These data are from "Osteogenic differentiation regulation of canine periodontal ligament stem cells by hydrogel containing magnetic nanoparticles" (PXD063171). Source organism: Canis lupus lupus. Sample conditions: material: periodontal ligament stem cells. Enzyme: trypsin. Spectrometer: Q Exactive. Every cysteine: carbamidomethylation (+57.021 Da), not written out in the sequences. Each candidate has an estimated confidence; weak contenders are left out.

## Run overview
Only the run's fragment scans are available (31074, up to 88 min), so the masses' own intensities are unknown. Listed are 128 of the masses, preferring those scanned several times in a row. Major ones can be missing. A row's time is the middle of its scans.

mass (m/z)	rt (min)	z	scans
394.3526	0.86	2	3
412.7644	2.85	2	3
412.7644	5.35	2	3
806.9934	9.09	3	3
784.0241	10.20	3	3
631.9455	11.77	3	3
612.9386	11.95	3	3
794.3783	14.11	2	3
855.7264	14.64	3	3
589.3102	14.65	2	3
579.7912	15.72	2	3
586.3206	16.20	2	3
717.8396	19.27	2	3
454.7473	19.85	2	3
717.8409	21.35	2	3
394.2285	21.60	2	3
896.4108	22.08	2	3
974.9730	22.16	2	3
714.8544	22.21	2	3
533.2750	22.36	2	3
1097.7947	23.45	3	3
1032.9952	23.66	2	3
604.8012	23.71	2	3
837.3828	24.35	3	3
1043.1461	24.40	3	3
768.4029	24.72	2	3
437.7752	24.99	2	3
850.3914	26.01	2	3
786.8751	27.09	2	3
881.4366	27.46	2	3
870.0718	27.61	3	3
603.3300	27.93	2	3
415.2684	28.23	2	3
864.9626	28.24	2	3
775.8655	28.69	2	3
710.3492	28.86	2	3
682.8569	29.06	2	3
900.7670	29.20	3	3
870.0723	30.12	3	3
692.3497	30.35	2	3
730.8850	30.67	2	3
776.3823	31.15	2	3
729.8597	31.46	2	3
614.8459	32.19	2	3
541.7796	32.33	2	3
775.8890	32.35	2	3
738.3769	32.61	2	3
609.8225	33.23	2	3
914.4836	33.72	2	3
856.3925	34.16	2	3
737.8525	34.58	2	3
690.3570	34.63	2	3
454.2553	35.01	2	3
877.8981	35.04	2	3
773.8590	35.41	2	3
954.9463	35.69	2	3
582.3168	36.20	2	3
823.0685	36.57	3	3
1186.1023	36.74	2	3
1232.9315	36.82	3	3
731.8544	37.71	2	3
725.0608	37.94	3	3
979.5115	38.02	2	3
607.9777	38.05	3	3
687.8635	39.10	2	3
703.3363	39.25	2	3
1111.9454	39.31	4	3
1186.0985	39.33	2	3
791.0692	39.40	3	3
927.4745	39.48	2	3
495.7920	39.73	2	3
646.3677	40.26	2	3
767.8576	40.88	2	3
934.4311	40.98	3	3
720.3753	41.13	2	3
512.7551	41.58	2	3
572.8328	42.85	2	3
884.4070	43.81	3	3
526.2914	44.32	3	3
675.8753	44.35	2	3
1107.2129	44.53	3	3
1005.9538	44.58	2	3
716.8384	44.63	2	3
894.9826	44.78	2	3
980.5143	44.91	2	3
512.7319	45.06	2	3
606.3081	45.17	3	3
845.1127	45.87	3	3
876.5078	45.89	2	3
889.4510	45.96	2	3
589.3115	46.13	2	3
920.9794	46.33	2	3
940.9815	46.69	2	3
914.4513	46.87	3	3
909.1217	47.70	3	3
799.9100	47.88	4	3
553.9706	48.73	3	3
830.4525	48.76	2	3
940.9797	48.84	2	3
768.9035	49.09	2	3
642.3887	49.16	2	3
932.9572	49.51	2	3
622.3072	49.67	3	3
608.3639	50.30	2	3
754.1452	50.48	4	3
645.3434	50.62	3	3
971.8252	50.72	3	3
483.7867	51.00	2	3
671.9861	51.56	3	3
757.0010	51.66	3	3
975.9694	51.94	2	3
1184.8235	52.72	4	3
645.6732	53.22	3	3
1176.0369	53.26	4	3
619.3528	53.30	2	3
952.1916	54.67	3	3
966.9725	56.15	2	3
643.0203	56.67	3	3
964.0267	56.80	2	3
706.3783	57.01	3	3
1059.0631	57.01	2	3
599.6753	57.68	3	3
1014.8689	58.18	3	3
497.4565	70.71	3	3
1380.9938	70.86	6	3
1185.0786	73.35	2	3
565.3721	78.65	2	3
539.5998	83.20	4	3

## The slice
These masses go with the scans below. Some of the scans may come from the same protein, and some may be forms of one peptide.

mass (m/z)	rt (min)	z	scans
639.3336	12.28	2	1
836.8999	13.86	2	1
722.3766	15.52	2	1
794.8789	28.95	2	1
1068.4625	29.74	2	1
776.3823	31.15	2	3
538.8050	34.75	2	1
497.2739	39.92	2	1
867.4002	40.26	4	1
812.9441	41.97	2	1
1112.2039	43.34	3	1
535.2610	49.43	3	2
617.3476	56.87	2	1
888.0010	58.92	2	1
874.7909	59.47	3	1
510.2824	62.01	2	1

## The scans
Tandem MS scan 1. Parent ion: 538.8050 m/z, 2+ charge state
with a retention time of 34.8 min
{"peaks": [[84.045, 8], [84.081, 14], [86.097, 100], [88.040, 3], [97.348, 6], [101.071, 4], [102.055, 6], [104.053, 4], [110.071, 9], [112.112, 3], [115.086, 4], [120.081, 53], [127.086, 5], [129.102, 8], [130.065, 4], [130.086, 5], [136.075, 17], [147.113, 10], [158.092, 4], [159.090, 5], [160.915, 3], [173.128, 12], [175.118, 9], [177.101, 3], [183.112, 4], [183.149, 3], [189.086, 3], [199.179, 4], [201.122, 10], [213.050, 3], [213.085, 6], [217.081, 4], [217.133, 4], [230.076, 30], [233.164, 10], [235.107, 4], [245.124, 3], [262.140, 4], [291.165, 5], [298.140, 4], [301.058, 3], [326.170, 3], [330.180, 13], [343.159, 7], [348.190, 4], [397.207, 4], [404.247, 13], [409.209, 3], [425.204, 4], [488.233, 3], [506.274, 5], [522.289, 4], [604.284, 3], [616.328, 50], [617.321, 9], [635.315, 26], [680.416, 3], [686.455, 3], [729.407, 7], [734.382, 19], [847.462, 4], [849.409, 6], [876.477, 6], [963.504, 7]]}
Likeliest peptide: LSFIPDLGSK (0.99)
Protein: Phospholipase (PLD2, A0A8C0MYC8)
Fragment assignments: 84.08 = imm. K-NH3, 86.10 = imm. L/I, 88.04 = imm. D, 120.08 = imm. F, 129.10 = y1-H2O, 130.09 = y1-NH3, 147.11 = y1, 173.13 = a2, 183.11 = b2-H2O, 201.12 = b2, 213.09 = internal-PD, 235.11 = internal-SF, 291.17 = y3, 326.17 = internal-IPD, 330.18 = b3-H2O, 348.19 = b3, 404.25 = y4, 616.33 = y6, 729.41 = y7, 876.48 = y8, 963.50 = y9

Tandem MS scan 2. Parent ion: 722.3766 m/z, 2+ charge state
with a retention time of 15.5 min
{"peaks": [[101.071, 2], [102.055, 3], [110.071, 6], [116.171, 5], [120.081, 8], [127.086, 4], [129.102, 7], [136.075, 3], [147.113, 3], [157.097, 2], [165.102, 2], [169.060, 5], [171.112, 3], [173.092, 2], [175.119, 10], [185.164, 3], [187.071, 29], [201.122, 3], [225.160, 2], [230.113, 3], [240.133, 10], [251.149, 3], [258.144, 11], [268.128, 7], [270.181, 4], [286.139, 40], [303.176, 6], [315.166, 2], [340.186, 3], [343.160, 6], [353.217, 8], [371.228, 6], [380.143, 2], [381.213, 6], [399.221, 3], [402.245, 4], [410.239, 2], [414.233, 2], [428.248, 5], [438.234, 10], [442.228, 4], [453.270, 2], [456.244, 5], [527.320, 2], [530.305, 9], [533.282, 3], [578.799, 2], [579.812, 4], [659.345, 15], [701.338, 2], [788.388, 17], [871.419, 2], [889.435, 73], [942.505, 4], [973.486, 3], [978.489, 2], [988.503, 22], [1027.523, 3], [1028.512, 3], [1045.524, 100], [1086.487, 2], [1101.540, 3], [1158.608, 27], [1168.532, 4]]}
Likeliest peptide: EGVIGVTEEQVQR (0.99)
Protein: Sad1 and UNC84 domain containing 2 (SUN2, A0A8C0Q9P0)
Fragment assignments: 101.07 = imm. Q, 102.06 = a1, 129.10 = internal-GV-CO, 157.10 = internal-GV, 169.06 = b2-H2O, 171.11 = internal-IG, 175.12 = y1, 187.07 = b2, 201.12 = internal-VT, 258.14 = a3, 268.13 = b3-H2O, 270.18 = internal-GVI, 286.14 = b3, 303.18 = y2, 371.23 = a4, 381.21 = b4-H2O, 399.22 = b4, 402.25 = y3, 428.25 = a5, 438.23 = b5-H2O, 456.24 = b5, 530.31 = y4, 579.81 = y10²⁺, 659.35 = y5, 788.39 = y6, 871.42 = y7-H2O, 889.44 = y7, 988.50 = y8, 1027.52 = y9-H2O, 1045.52 = y9, 1158.61 = y10

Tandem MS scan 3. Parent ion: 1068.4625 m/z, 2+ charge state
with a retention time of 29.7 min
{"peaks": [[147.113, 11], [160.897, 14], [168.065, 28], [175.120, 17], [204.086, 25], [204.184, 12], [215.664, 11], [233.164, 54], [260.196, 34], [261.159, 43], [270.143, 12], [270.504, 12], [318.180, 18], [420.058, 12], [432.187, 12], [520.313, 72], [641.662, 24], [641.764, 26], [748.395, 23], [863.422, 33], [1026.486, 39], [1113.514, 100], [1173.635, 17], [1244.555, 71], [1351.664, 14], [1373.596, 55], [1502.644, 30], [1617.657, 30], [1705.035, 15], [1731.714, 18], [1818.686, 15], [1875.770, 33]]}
Likeliest peptide: FLGSNDEEMSYDNNPYIK (0.99)
Protein: Collagen type XI alpha 1 chain (COL11A1, A0A8C0NP24)
Fragment assignments: 147.11 = y1, 233.16 = a2, 260.20 = y2, 261.16 = b2, 318.18 = b3, 520.31 = y4, 748.40 = y6, 863.42 = y7, 1026.49 = y8, 1113.51 = y9, 1244.56 = y10, 1373.60 = y11, 1502.64 = y12, 1617.66 = y13, 1731.71 = y14, 1875.77 = y16

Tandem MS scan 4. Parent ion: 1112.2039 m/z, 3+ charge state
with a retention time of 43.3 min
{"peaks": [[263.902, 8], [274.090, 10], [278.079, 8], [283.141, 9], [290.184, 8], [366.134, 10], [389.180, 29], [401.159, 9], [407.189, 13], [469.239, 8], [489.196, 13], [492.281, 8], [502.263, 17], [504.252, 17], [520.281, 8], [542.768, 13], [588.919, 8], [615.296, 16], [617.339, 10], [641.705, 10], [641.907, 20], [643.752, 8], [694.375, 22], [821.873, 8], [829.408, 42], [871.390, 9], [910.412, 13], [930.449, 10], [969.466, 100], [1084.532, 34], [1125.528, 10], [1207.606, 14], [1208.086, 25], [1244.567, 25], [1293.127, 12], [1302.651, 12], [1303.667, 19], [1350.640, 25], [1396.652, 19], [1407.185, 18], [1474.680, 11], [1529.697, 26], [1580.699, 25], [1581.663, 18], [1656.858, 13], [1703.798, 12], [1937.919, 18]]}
Likeliest peptide: LTDLGDPSEPAATQPPTLGLDCPGTPDLSQNR selected as M+1 (0.90)
Protein: Phospholipase (PLD2, A0A8C0MYC8)
Fragment assignments: 469.24 = internal-PAATQ, 504.25 = y4, 542.77 = y10²⁺, 615.30 = b6, 617.34 = y5, 829.41 = y7, 910.41 = b9-H2O, 930.45 = y8, 969.47 = y18²⁺, 1084.53 = y10, 1244.57 = y11, 1396.65 = b14, 1529.70 = y14, 1937.92 = y18

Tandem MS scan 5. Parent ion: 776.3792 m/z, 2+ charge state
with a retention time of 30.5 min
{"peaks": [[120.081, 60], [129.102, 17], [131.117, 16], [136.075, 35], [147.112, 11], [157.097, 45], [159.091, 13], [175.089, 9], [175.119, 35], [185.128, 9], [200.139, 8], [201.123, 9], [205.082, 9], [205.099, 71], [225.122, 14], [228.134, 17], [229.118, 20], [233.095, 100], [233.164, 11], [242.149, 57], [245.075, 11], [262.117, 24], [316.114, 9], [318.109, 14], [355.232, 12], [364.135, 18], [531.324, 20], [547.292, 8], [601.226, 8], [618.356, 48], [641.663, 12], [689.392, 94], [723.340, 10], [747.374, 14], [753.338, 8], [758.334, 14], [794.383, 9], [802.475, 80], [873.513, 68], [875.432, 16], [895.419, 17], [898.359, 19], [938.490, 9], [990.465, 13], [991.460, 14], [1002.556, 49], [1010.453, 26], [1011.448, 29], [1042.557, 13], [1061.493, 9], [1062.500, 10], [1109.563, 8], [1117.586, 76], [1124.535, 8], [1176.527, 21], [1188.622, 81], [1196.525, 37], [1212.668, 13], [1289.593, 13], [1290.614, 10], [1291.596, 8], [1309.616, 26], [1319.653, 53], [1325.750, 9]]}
Likeliest peptide: TMMADEALASGLVSR (0.99)
Protein: Delta(3,5)-Delta(2,4)-dienoyl-CoA isomerase, mitochondrial (LOC119876011, A0A8C0S7C5)
Fragment assignments: 175.12 = y1, 185.13 = internal-AL, 205.10 = a2, 233.10 = b2, 245.08 = internal-DE, 316.11 = internal-ADE, 318.11 = internal-MAD, 364.14 = b3, 531.32 = y5, 618.36 = y6, 689.39 = y7, 802.48 = y8, 873.51 = y9, 1002.56 = y10, 1117.59 = y11, 1188.62 = y12, 1290.61 = b13, 1319.65 = y13
Further peaks fit a co-eluting peptide: LQIWDTAGQESFR (2+), giving 242.15 = b2, 355.23 = b3, 723.34 = y6, 794.38 = y7, 895.42 = y8, 1010.45 = y9, 1196.53 = y10, 1309.62 = y11

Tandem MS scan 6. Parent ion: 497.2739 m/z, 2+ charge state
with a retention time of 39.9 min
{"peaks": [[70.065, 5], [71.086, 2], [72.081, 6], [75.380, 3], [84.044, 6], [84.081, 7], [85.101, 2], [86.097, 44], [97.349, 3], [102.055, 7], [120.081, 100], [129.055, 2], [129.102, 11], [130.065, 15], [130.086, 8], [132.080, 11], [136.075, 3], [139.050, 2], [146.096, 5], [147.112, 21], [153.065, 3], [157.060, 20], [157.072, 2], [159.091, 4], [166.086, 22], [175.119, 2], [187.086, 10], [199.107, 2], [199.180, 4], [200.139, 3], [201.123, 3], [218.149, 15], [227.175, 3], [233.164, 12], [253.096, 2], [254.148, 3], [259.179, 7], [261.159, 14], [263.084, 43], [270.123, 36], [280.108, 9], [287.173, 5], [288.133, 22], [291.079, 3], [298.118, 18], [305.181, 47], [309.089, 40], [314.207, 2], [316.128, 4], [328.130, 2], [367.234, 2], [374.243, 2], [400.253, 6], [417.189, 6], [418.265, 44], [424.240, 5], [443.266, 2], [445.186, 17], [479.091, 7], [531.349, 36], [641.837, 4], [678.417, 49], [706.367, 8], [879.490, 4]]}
Likeliest peptide: EWFLLSAK (0.99)
Protein: Glucose-6-phosphate isomerase (GPI, A0A8I3RRW0)
Fragment assignments: 84.04 = imm. E-H2O, 84.08 = imm. K-NH3, 86.10 = imm. L/I, 102.06 = a1, 120.08 = imm. F, 129.10 = y1-H2O, 130.09 = y1-NH3, 147.11 = y1, 159.09 = imm. W, 199.18 = internal-LL-CO, 200.14 = y2-H2O, 201.12 = y2-NH3, 218.15 = y2, 227.18 = internal-LL, 233.16 = internal-FL-CO, 261.16 = internal-FL, 287.17 = y3-H2O, 288.13 = a2, 298.12 = b2-H2O, 305.18 = y3, 314.21 = internal-LLS, 316.13 = b2, 374.24 = internal-FLL, 400.25 = y4-H2O, 418.27 = y4, 424.24 = y7-NH3²⁺, 445.19 = b3-H2O, 531.35 = y5, 678.42 = y6

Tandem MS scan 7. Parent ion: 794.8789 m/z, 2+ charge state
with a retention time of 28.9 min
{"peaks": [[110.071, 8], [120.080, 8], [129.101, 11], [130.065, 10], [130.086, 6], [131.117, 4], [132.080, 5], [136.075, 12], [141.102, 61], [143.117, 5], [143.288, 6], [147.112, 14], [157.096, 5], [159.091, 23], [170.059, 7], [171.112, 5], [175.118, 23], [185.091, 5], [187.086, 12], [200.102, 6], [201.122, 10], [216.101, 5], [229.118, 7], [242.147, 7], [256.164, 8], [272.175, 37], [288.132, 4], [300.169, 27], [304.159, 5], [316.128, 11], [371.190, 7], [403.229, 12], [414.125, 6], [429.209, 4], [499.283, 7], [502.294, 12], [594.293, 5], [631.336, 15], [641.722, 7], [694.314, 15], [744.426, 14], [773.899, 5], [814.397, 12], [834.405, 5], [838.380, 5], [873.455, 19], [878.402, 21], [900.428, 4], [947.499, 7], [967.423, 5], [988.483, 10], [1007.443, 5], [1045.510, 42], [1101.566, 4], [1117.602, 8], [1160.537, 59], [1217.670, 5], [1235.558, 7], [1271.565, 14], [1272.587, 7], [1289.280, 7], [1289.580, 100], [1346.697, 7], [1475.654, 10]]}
Likeliest peptide: IWEDGDELEVVER (0.99)
Protein: Urokinase plasminogen activator surface receptor (LOC119876004, A0A8P0SAA6)
Fragment assignments: 159.09 = imm. W, 175.12 = y1, 201.12 = internal-EV-CO, 229.12 = internal-EV, 272.18 = a2, 288.13 = internal-WE-CO, 300.17 = b2, 304.16 = y2, 316.13 = internal-WE, 403.23 = y3, 429.21 = b3, 502.29 = y4, 631.34 = y5, 744.43 = y6, 873.46 = y7, 988.48 = y8, 1045.51 = y9, 1160.54 = y10, 1271.57 = y11-H2O, 1289.58 = y11, 1475.65 = y12

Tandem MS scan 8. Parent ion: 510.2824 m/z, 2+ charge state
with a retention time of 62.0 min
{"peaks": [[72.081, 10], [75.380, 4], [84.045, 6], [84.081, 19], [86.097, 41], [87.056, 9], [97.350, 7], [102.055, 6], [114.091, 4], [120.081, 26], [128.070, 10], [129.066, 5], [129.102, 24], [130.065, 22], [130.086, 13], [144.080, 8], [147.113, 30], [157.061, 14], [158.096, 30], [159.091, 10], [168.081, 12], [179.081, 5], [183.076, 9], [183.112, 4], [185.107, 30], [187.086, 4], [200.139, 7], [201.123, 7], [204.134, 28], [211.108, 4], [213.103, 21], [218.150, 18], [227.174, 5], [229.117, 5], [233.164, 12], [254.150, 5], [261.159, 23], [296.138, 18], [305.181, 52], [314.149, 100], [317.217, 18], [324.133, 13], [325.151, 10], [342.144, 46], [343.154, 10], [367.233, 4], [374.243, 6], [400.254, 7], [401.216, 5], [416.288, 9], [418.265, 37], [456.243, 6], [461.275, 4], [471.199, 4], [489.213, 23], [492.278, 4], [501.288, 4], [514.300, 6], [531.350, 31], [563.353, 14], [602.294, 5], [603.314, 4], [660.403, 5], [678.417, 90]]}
Against scan 6, this peptide measures about 26.02 Da heavier. Shared peaks include that scan's y1, y2, y3, y4, y5 and y6. Moved by the same mass: scan 6's b2 to 342.14.
Likeliest peptide: (+26.02)-EWFLLSAK (0.85); something unlisted (0.15)
Protein: Glucose-6-phosphate isomerase (GPI, A0A8I3RRW0)
Fragment assignments: 84.05 = imm. E-H2O, 84.08 = imm. K-NH3, 86.10 = imm. L/I, 102.06 = imm. E, 120.08 = imm. F, 128.07 = a1, 129.10 = y1-H2O, 130.09 = y1-NH3, 147.11 = y1, 159.09 = imm. W, 200.14 = y2-H2O, 201.12 = y2-NH3, 218.15 = y2, 227.17 = internal-LL, 233.16 = internal-FL-CO, 261.16 = internal-FL, 305.18 = y3, 314.15 = a2, 324.13 = b2-H2O, 342.14 = b2, 374.24 = internal-FLL, 400.25 = y4-H2O, 418.27 = y4, 461.28 = internal-FLLS, 471.20 = b3-H2O, 489.21 = b3, 531.35 = y5, 602.29 = b4, 660.40 = y6-H2O, 678.42 = y6

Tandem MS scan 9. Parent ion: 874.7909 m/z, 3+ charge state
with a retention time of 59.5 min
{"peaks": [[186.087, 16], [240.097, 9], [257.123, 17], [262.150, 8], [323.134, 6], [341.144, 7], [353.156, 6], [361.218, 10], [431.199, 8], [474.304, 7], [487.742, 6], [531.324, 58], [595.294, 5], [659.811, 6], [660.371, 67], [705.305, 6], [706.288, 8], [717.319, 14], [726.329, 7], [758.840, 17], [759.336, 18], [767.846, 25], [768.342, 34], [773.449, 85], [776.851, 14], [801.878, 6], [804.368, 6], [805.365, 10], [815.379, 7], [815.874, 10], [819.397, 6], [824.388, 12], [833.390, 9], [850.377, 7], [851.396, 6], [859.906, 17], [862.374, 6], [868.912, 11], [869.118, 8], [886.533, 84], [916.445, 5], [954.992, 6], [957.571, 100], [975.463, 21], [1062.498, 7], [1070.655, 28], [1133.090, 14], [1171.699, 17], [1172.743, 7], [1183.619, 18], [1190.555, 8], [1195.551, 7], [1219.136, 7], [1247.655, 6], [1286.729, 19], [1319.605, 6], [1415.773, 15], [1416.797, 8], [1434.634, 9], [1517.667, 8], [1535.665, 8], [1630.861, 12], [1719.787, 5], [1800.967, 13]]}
Likeliest peptide: QGATGGGGHVGLSQEDTLALLEGLVSR (0.99)
Protein: Sad1 and UNC84 domain containing 2 (SUN2, A0A8C0Q9P0)
Fragment assignments: 186.09 = b2, 240.10 = b3-NH3, 257.12 = b3, 262.15 = y2, 341.14 = b4-NH3, 353.16 = b9-H2O²⁺, 361.22 = y3, 431.20 = b11-H2O²⁺, 474.30 = y4, 487.74 = b12-H2O²⁺, 531.32 = y5, 595.29 = b14-H2O²⁺, 659.81 = b15-H2O²⁺, 660.37 = y6, 705.31 = b9-H2O, 706.29 = b9-NH3, 717.32 = b16-H2O²⁺, 726.33 = b16²⁺, 767.85 = b17-H2O²⁺, 768.34 = b17-NH3²⁺, 773.45 = y7, 776.85 = b17²⁺, 804.37 = b10-H2O, 805.37 = b10-NH3, 824.39 = b18-H2O²⁺, 833.39 = b18²⁺, 859.91 = b19-H2O²⁺, 862.37 = b11-NH3, 868.91 = b19²⁺, 869.12 = parent-NH3³⁺, 886.53 = y8, 916.45 = b20-H2O²⁺, 957.57 = y9, 975.46 = b12-NH3, 1062.50 = b13-NH3, 1070.66 = y10, 1133.09 = y23²⁺, 1171.70 = y11, 1183.62 = y24²⁺, 1190.56 = b14-NH3, 1219.14 = y25²⁺, 1247.66 = y26²⁺, 1286.73 = y12, 1319.61 = b15-NH3, 1415.77 = y13, 1434.63 = b16-NH3, 1535.67 = b17-NH3, 1630.86 = y15, 1719.79 = b19-NH3, 1800.97 = y17

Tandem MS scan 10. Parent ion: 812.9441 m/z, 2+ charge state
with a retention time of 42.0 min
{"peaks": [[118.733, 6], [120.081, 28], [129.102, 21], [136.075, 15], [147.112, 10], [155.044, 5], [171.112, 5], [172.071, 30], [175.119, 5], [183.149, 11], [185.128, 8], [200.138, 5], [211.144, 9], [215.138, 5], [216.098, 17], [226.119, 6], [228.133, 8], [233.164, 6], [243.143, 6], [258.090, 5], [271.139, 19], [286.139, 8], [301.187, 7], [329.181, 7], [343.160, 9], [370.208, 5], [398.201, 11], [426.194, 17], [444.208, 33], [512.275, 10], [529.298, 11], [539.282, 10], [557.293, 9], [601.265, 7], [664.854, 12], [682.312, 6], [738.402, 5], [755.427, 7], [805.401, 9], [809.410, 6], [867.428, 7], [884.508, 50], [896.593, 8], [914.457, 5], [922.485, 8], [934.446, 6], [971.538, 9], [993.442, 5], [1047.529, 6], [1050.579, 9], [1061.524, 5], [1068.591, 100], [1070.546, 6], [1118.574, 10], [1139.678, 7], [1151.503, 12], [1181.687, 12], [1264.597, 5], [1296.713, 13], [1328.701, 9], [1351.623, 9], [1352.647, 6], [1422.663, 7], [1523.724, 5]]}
Likeliest peptide: TGGLDLPSPITDTPLK (0.90)
Protein: Procollagen C-endopeptidase enhancer (PCOLCE, A0A8C0YXT5)
Fragment assignments: 129.10 = y1-H2O, 147.11 = y1, 171.11 = internal-GL, 183.15 = internal-LP-CO, 211.14 = internal-LP, 215.14 = internal-IT, 216.10 = b3, 228.13 = internal-GGL, 286.14 = internal-GLD, 301.19 = a4, 329.18 = b4, 343.16 = internal-GGLD, 426.19 = b5-H2O, 444.21 = b5, 529.30 = a6, 539.28 = b6-H2O, 557.29 = b6, 884.51 = y8, 971.54 = y9, 1050.58 = y10-H2O, 1068.59 = y10, 1181.69 = y11, 1296.71 = y12

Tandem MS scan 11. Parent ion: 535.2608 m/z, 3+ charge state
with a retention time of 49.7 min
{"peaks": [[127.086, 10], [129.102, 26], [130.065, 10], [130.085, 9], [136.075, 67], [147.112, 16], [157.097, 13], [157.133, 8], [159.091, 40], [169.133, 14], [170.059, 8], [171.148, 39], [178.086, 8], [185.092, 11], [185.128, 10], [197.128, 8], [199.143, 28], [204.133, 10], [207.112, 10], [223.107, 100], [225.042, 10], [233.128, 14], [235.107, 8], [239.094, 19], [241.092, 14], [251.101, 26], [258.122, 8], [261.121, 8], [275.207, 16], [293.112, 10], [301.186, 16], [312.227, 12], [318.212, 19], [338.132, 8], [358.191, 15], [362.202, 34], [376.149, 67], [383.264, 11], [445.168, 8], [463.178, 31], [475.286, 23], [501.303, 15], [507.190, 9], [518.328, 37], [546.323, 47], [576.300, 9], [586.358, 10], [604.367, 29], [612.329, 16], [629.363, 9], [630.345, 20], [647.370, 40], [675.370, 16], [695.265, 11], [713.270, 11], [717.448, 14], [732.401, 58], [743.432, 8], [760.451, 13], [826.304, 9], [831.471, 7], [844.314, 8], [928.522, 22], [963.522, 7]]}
Likeliest peptide: YSSM(+15.99)IDYNPLEKK (0.90)
Protein: Myocilin (MYOC, Q2PT31)
Fragment assignments: 129.10 = y1-H2O, 130.09 = y1-NH3, 136.08 = imm. Y, 147.11 = y1, 223.11 = a2, 251.10 = b2, 275.21 = y2, 338.13 = b3, 376.15 = internal-M(+15.99)ID, 695.27 = b6-H2O, 713.27 = b6

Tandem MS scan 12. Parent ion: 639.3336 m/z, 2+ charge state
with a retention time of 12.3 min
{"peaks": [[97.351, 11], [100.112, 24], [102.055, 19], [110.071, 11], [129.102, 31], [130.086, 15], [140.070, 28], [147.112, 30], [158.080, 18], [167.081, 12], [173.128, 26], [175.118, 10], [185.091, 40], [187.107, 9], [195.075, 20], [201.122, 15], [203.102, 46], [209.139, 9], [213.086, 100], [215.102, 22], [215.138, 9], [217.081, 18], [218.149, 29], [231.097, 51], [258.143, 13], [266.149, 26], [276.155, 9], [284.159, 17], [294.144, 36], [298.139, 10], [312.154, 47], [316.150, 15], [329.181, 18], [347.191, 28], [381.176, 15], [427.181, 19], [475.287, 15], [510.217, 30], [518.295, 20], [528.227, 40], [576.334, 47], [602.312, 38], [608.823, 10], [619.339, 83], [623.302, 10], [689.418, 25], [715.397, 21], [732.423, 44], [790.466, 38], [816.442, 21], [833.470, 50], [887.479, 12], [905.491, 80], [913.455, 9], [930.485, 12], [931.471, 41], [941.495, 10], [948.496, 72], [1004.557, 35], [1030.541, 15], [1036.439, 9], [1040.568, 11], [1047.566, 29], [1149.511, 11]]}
Likeliest peptide: TEVDKTQEVTK (0.80); something unlisted (0.20)
Protein: DLG associated protein 5 (DLGAP5, A0A8C0RVJ3), if the peptide is right
Fragment assignments: 102.06 = imm. E, 129.10 = y1-H2O, 130.09 = y1-NH3, 147.11 = y1, 203.10 = a2, 213.09 = b2-H2O, 231.10 = b2, 312.15 = b3-H2O, 427.18 = b4-H2O, 816.44 = y7-NH3, 833.47 = y7, 930.49 = y8-H2O, 931.47 = y8-NH3, 948.50 = y8, 1030.54 = y9-NH3, 1047.57 = y9

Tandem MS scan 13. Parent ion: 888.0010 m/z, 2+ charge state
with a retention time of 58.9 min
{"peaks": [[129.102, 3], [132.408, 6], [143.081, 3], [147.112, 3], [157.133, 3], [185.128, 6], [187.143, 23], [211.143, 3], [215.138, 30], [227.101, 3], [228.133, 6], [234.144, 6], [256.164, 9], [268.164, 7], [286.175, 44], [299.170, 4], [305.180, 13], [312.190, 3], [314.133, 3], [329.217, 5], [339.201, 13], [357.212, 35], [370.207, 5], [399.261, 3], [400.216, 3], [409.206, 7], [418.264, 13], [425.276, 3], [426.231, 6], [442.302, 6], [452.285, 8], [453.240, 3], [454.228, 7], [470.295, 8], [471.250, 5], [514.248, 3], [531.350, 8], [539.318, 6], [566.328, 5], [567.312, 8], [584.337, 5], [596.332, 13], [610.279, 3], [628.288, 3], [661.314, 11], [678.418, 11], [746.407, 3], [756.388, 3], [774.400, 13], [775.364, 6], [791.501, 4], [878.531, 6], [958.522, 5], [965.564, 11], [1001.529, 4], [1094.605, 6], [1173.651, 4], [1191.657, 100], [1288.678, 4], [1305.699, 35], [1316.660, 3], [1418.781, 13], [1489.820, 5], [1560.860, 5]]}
Likeliest peptide: TLAALNPESSLFIIASK (0.99)
Protein: Glucose-6-phosphate isomerase (GPI, A0A8I3RRW0)
Fragment assignments: 129.10 = y1-H2O, 143.08 = internal-AA, 147.11 = y1, 157.13 = internal-LA-CO, 185.13 = internal-LA, 187.14 = a2, 215.14 = b2, 227.10 = internal-PE, 228.13 = internal-LN, 234.14 = y2, 256.16 = internal-LAA, 268.16 = b3-H2O, 286.18 = b3, 299.17 = internal-ALN, 305.18 = y3, 314.13 = internal-PES, 329.22 = a4, 339.20 = b4-H2O, 357.21 = b4, 370.21 = internal-AALN, 418.26 = y4, 442.30 = a5, 452.29 = b5-H2O, 454.23 = internal-LNPE, 470.30 = b5, 514.25 = internal-PESSL, 531.35 = y5, 566.33 = b6-H2O, 567.31 = b6-NH3, 584.34 = b6, 596.33 = y11²⁺, 661.31 = internal-PESSLF, 678.42 = y6, 791.50 = y7, 878.53 = y8, 965.56 = y9, 1094.61 = y10, 1173.65 = y11-H2O, 1191.66 = y11, 1288.68 = y12-NH3, 1305.70 = y12, 1418.78 = y13, 1489.82 = y14, 1560.86 = y15

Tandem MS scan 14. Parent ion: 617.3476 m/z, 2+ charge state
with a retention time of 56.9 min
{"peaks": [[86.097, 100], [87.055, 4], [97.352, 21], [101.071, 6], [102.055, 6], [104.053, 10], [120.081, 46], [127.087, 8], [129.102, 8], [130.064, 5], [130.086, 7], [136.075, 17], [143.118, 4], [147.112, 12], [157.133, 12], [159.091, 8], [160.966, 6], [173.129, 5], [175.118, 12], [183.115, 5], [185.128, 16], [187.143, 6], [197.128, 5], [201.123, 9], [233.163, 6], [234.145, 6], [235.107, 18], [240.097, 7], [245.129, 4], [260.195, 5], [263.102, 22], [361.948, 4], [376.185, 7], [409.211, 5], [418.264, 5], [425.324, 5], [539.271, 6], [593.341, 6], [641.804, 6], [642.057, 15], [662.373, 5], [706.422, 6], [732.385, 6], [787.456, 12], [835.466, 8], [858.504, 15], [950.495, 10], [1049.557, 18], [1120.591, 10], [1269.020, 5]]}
Likeliest peptide: IAVDELFASLR (0.98)
Protein: Sec1 family domain containing 2 (A0A8C0RLS6)
Fragment assignments: 86.10 = imm. L/I, 102.06 = imm. E, 120.08 = imm. F, 157.13 = a2, 173.13 = internal-SL-CO, 175.12 = y1, 185.13 = b2, 201.12 = internal-SL, 593.34 = y5, 706.42 = y6, 835.47 = y7, 950.50 = y8, 1049.56 = y9, 1120.59 = y10

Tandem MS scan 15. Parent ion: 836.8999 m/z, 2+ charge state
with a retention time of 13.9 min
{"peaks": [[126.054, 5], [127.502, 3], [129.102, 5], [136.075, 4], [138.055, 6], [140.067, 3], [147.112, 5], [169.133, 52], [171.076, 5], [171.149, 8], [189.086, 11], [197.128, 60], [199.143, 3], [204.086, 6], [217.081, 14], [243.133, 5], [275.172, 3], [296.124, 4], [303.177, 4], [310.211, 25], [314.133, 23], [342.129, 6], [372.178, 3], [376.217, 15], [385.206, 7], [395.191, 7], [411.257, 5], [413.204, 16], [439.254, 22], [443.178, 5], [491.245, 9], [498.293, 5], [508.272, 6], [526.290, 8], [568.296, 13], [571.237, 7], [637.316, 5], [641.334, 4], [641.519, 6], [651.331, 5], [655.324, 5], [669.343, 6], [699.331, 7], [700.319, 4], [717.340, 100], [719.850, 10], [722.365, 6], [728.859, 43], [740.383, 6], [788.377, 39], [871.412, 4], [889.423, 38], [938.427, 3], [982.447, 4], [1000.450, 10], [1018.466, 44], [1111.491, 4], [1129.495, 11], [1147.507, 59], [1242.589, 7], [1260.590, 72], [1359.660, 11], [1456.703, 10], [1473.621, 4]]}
Likeliest peptide: SEPVLEETAPEDTQK (0.99)
Protein: Ras GTPase-activating protein-binding protein 1 (A0A8C0M5N2)
Fragment assignments: 129.10 = y1-H2O, 147.11 = y1, 169.13 = internal-PV-CO, 189.09 = a2, 197.13 = internal-PV, 217.08 = b2, 243.13 = internal-LE, 275.17 = y2, 296.12 = b3-H2O, 310.21 = internal-PVL, 314.13 = b3, 342.13 = internal-PED, 372.18 = internal-LEE, 376.22 = y3, 385.21 = a4, 395.19 = b4-H2O, 413.20 = b4, 439.25 = internal-EPVL, 443.18 = internal-PEDT, 491.25 = y4, 498.29 = a5, 508.27 = b5-H2O, 526.29 = b5, 568.30 = internal-PVLEE, 571.24 = internal-PEDTQ, 637.32 = b6-H2O, 655.32 = b6, 669.34 = internal-PVLEET, 699.33 = y6-H2O, 700.32 = y6-NH3, 717.34 = y6, 719.85 = y13-H2O²⁺, 728.86 = y13²⁺, 788.38 = y7, 871.41 = y8-H2O, 889.42 = y8, 1000.45 = y9-H2O, 1018.47 = y9, 1129.50 = y10-H2O, 1147.51 = y10, 1242.59 = y11-H2O, 1260.59 = y11, 1359.66 = y12, 1456.70 = y13

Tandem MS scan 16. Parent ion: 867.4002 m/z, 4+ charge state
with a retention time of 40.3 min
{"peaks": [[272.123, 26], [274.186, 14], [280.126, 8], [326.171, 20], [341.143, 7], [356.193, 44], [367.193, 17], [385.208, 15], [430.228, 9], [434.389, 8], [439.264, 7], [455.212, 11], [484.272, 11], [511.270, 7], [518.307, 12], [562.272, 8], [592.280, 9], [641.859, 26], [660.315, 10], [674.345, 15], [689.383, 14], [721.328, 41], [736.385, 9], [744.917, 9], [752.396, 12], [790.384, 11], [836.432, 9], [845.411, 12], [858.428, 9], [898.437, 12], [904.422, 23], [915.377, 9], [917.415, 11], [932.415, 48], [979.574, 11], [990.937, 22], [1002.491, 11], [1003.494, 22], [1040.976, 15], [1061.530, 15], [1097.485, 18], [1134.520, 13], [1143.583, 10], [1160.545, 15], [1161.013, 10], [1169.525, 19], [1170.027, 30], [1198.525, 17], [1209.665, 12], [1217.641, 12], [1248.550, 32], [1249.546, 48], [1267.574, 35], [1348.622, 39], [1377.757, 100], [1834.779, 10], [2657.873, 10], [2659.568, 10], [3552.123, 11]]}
Likeliest peptide: HVSGPNEPNPVEEVFTEEYLTGEDYDSQRK selected as M+1 (0.90)
Protein: Collagen type XI alpha 1 chain (COL11A1, A0A8C0NP24)
Fragment assignments: 326.17 = internal-PVE, 341.14 = internal-PNE, 455.21 = internal-PVEE, 518.31 = y4, 592.28 = b6, 721.33 = b7, 904.42 = a9, 917.42 = y15²⁺, 932.42 = b9, 990.94 = y16²⁺, 1097.49 = y9, 1134.52 = b20²⁺, 1161.01 = y19-NH3²⁺, 1169.53 = y19²⁺, 1170.03 = y19²⁺ M+1, 1198.53 = y10, 1267.57 = y21²⁺

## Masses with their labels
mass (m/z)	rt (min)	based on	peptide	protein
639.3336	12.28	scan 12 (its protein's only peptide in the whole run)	TEVDKTQEVTK (uncertain)	DLGAP5, if the peptide is right (rests on one peptide)
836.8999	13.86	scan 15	SEPVLEETAPEDTQK	Ras GTPase-activating protein-binding protein 1 (A0A8C0M5N2)
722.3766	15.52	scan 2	EGVIGVTEEQVQR	SUN2
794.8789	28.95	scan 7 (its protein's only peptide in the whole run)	IWEDGDELEVVER	Urokinase plasminogen activator surface receptor (A0A8P0SAA6) (rests on one peptide)
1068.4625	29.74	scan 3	FLGSNDEEMSYDNNPYIK	COL11A1
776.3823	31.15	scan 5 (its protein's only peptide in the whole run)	TMMADEALASGLVSR	Delta(3,5)-Delta(2,4)-dienoyl-CoA isomerase, mitochondrial (A0A8C0S7C5) (rests on one peptide)
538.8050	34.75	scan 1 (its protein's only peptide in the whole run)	LSFIPDLGSK	PLD2 (rests on one peptide)
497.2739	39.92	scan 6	EWFLLSAK	GPI
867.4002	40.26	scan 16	HVSGPNEPNPVEEVFTEEYLTGEDYDSQRK selected as M+1	COL11A1
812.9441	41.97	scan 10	TGGLDLPSPITDTPLK	PCOLCE
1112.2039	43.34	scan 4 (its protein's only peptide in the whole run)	LTDLGDPSEPAATQPPTLGLDCPGTPDLSQNR selected as M+1	PLD2 (rests on one peptide)
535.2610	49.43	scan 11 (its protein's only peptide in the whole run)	YSSM(+15.99)IDYNPLEKK	MYOC (rests on one peptide)
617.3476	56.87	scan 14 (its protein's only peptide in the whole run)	IAVDELFASLR	Sec1 family domain containing 2 (A0A8C0RLS6) (rests on one peptide)
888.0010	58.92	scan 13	TLAALNPESSLFIIASK	GPI
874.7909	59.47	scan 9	QGATGGGGHVGLSQEDTLALLEGLVSR	SUN2
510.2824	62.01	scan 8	(+26.02)-EWFLLSAK	GPI

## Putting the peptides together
- Scans 1 and 4: 2 peptides of Phospholipase (PLD2, A0A8C0MYC8). These scans cover residues 195-204 and 473-504 of its 934 residues.
- Scans 2 and 9: 2 peptides of Sad1 and UNC84 domain containing 2 (SUN2, A0A8C0Q9P0). These scans cover residues 363-389 and 569-581 of its 768 residues.
- Scans 3 and 16: 2 peptides of Collagen type XI alpha 1 chain (COL11A1, A0A8C0NP24). These scans cover residues 375-404 and 1785-1802 of its 1857 residues.
- Scans 6, 8 and 13: 2 peptides of Glucose-6-phosphate isomerase (GPI, A0A8I3RRW0). These scans cover residues 207-223 and 239-246 of its 570 residues.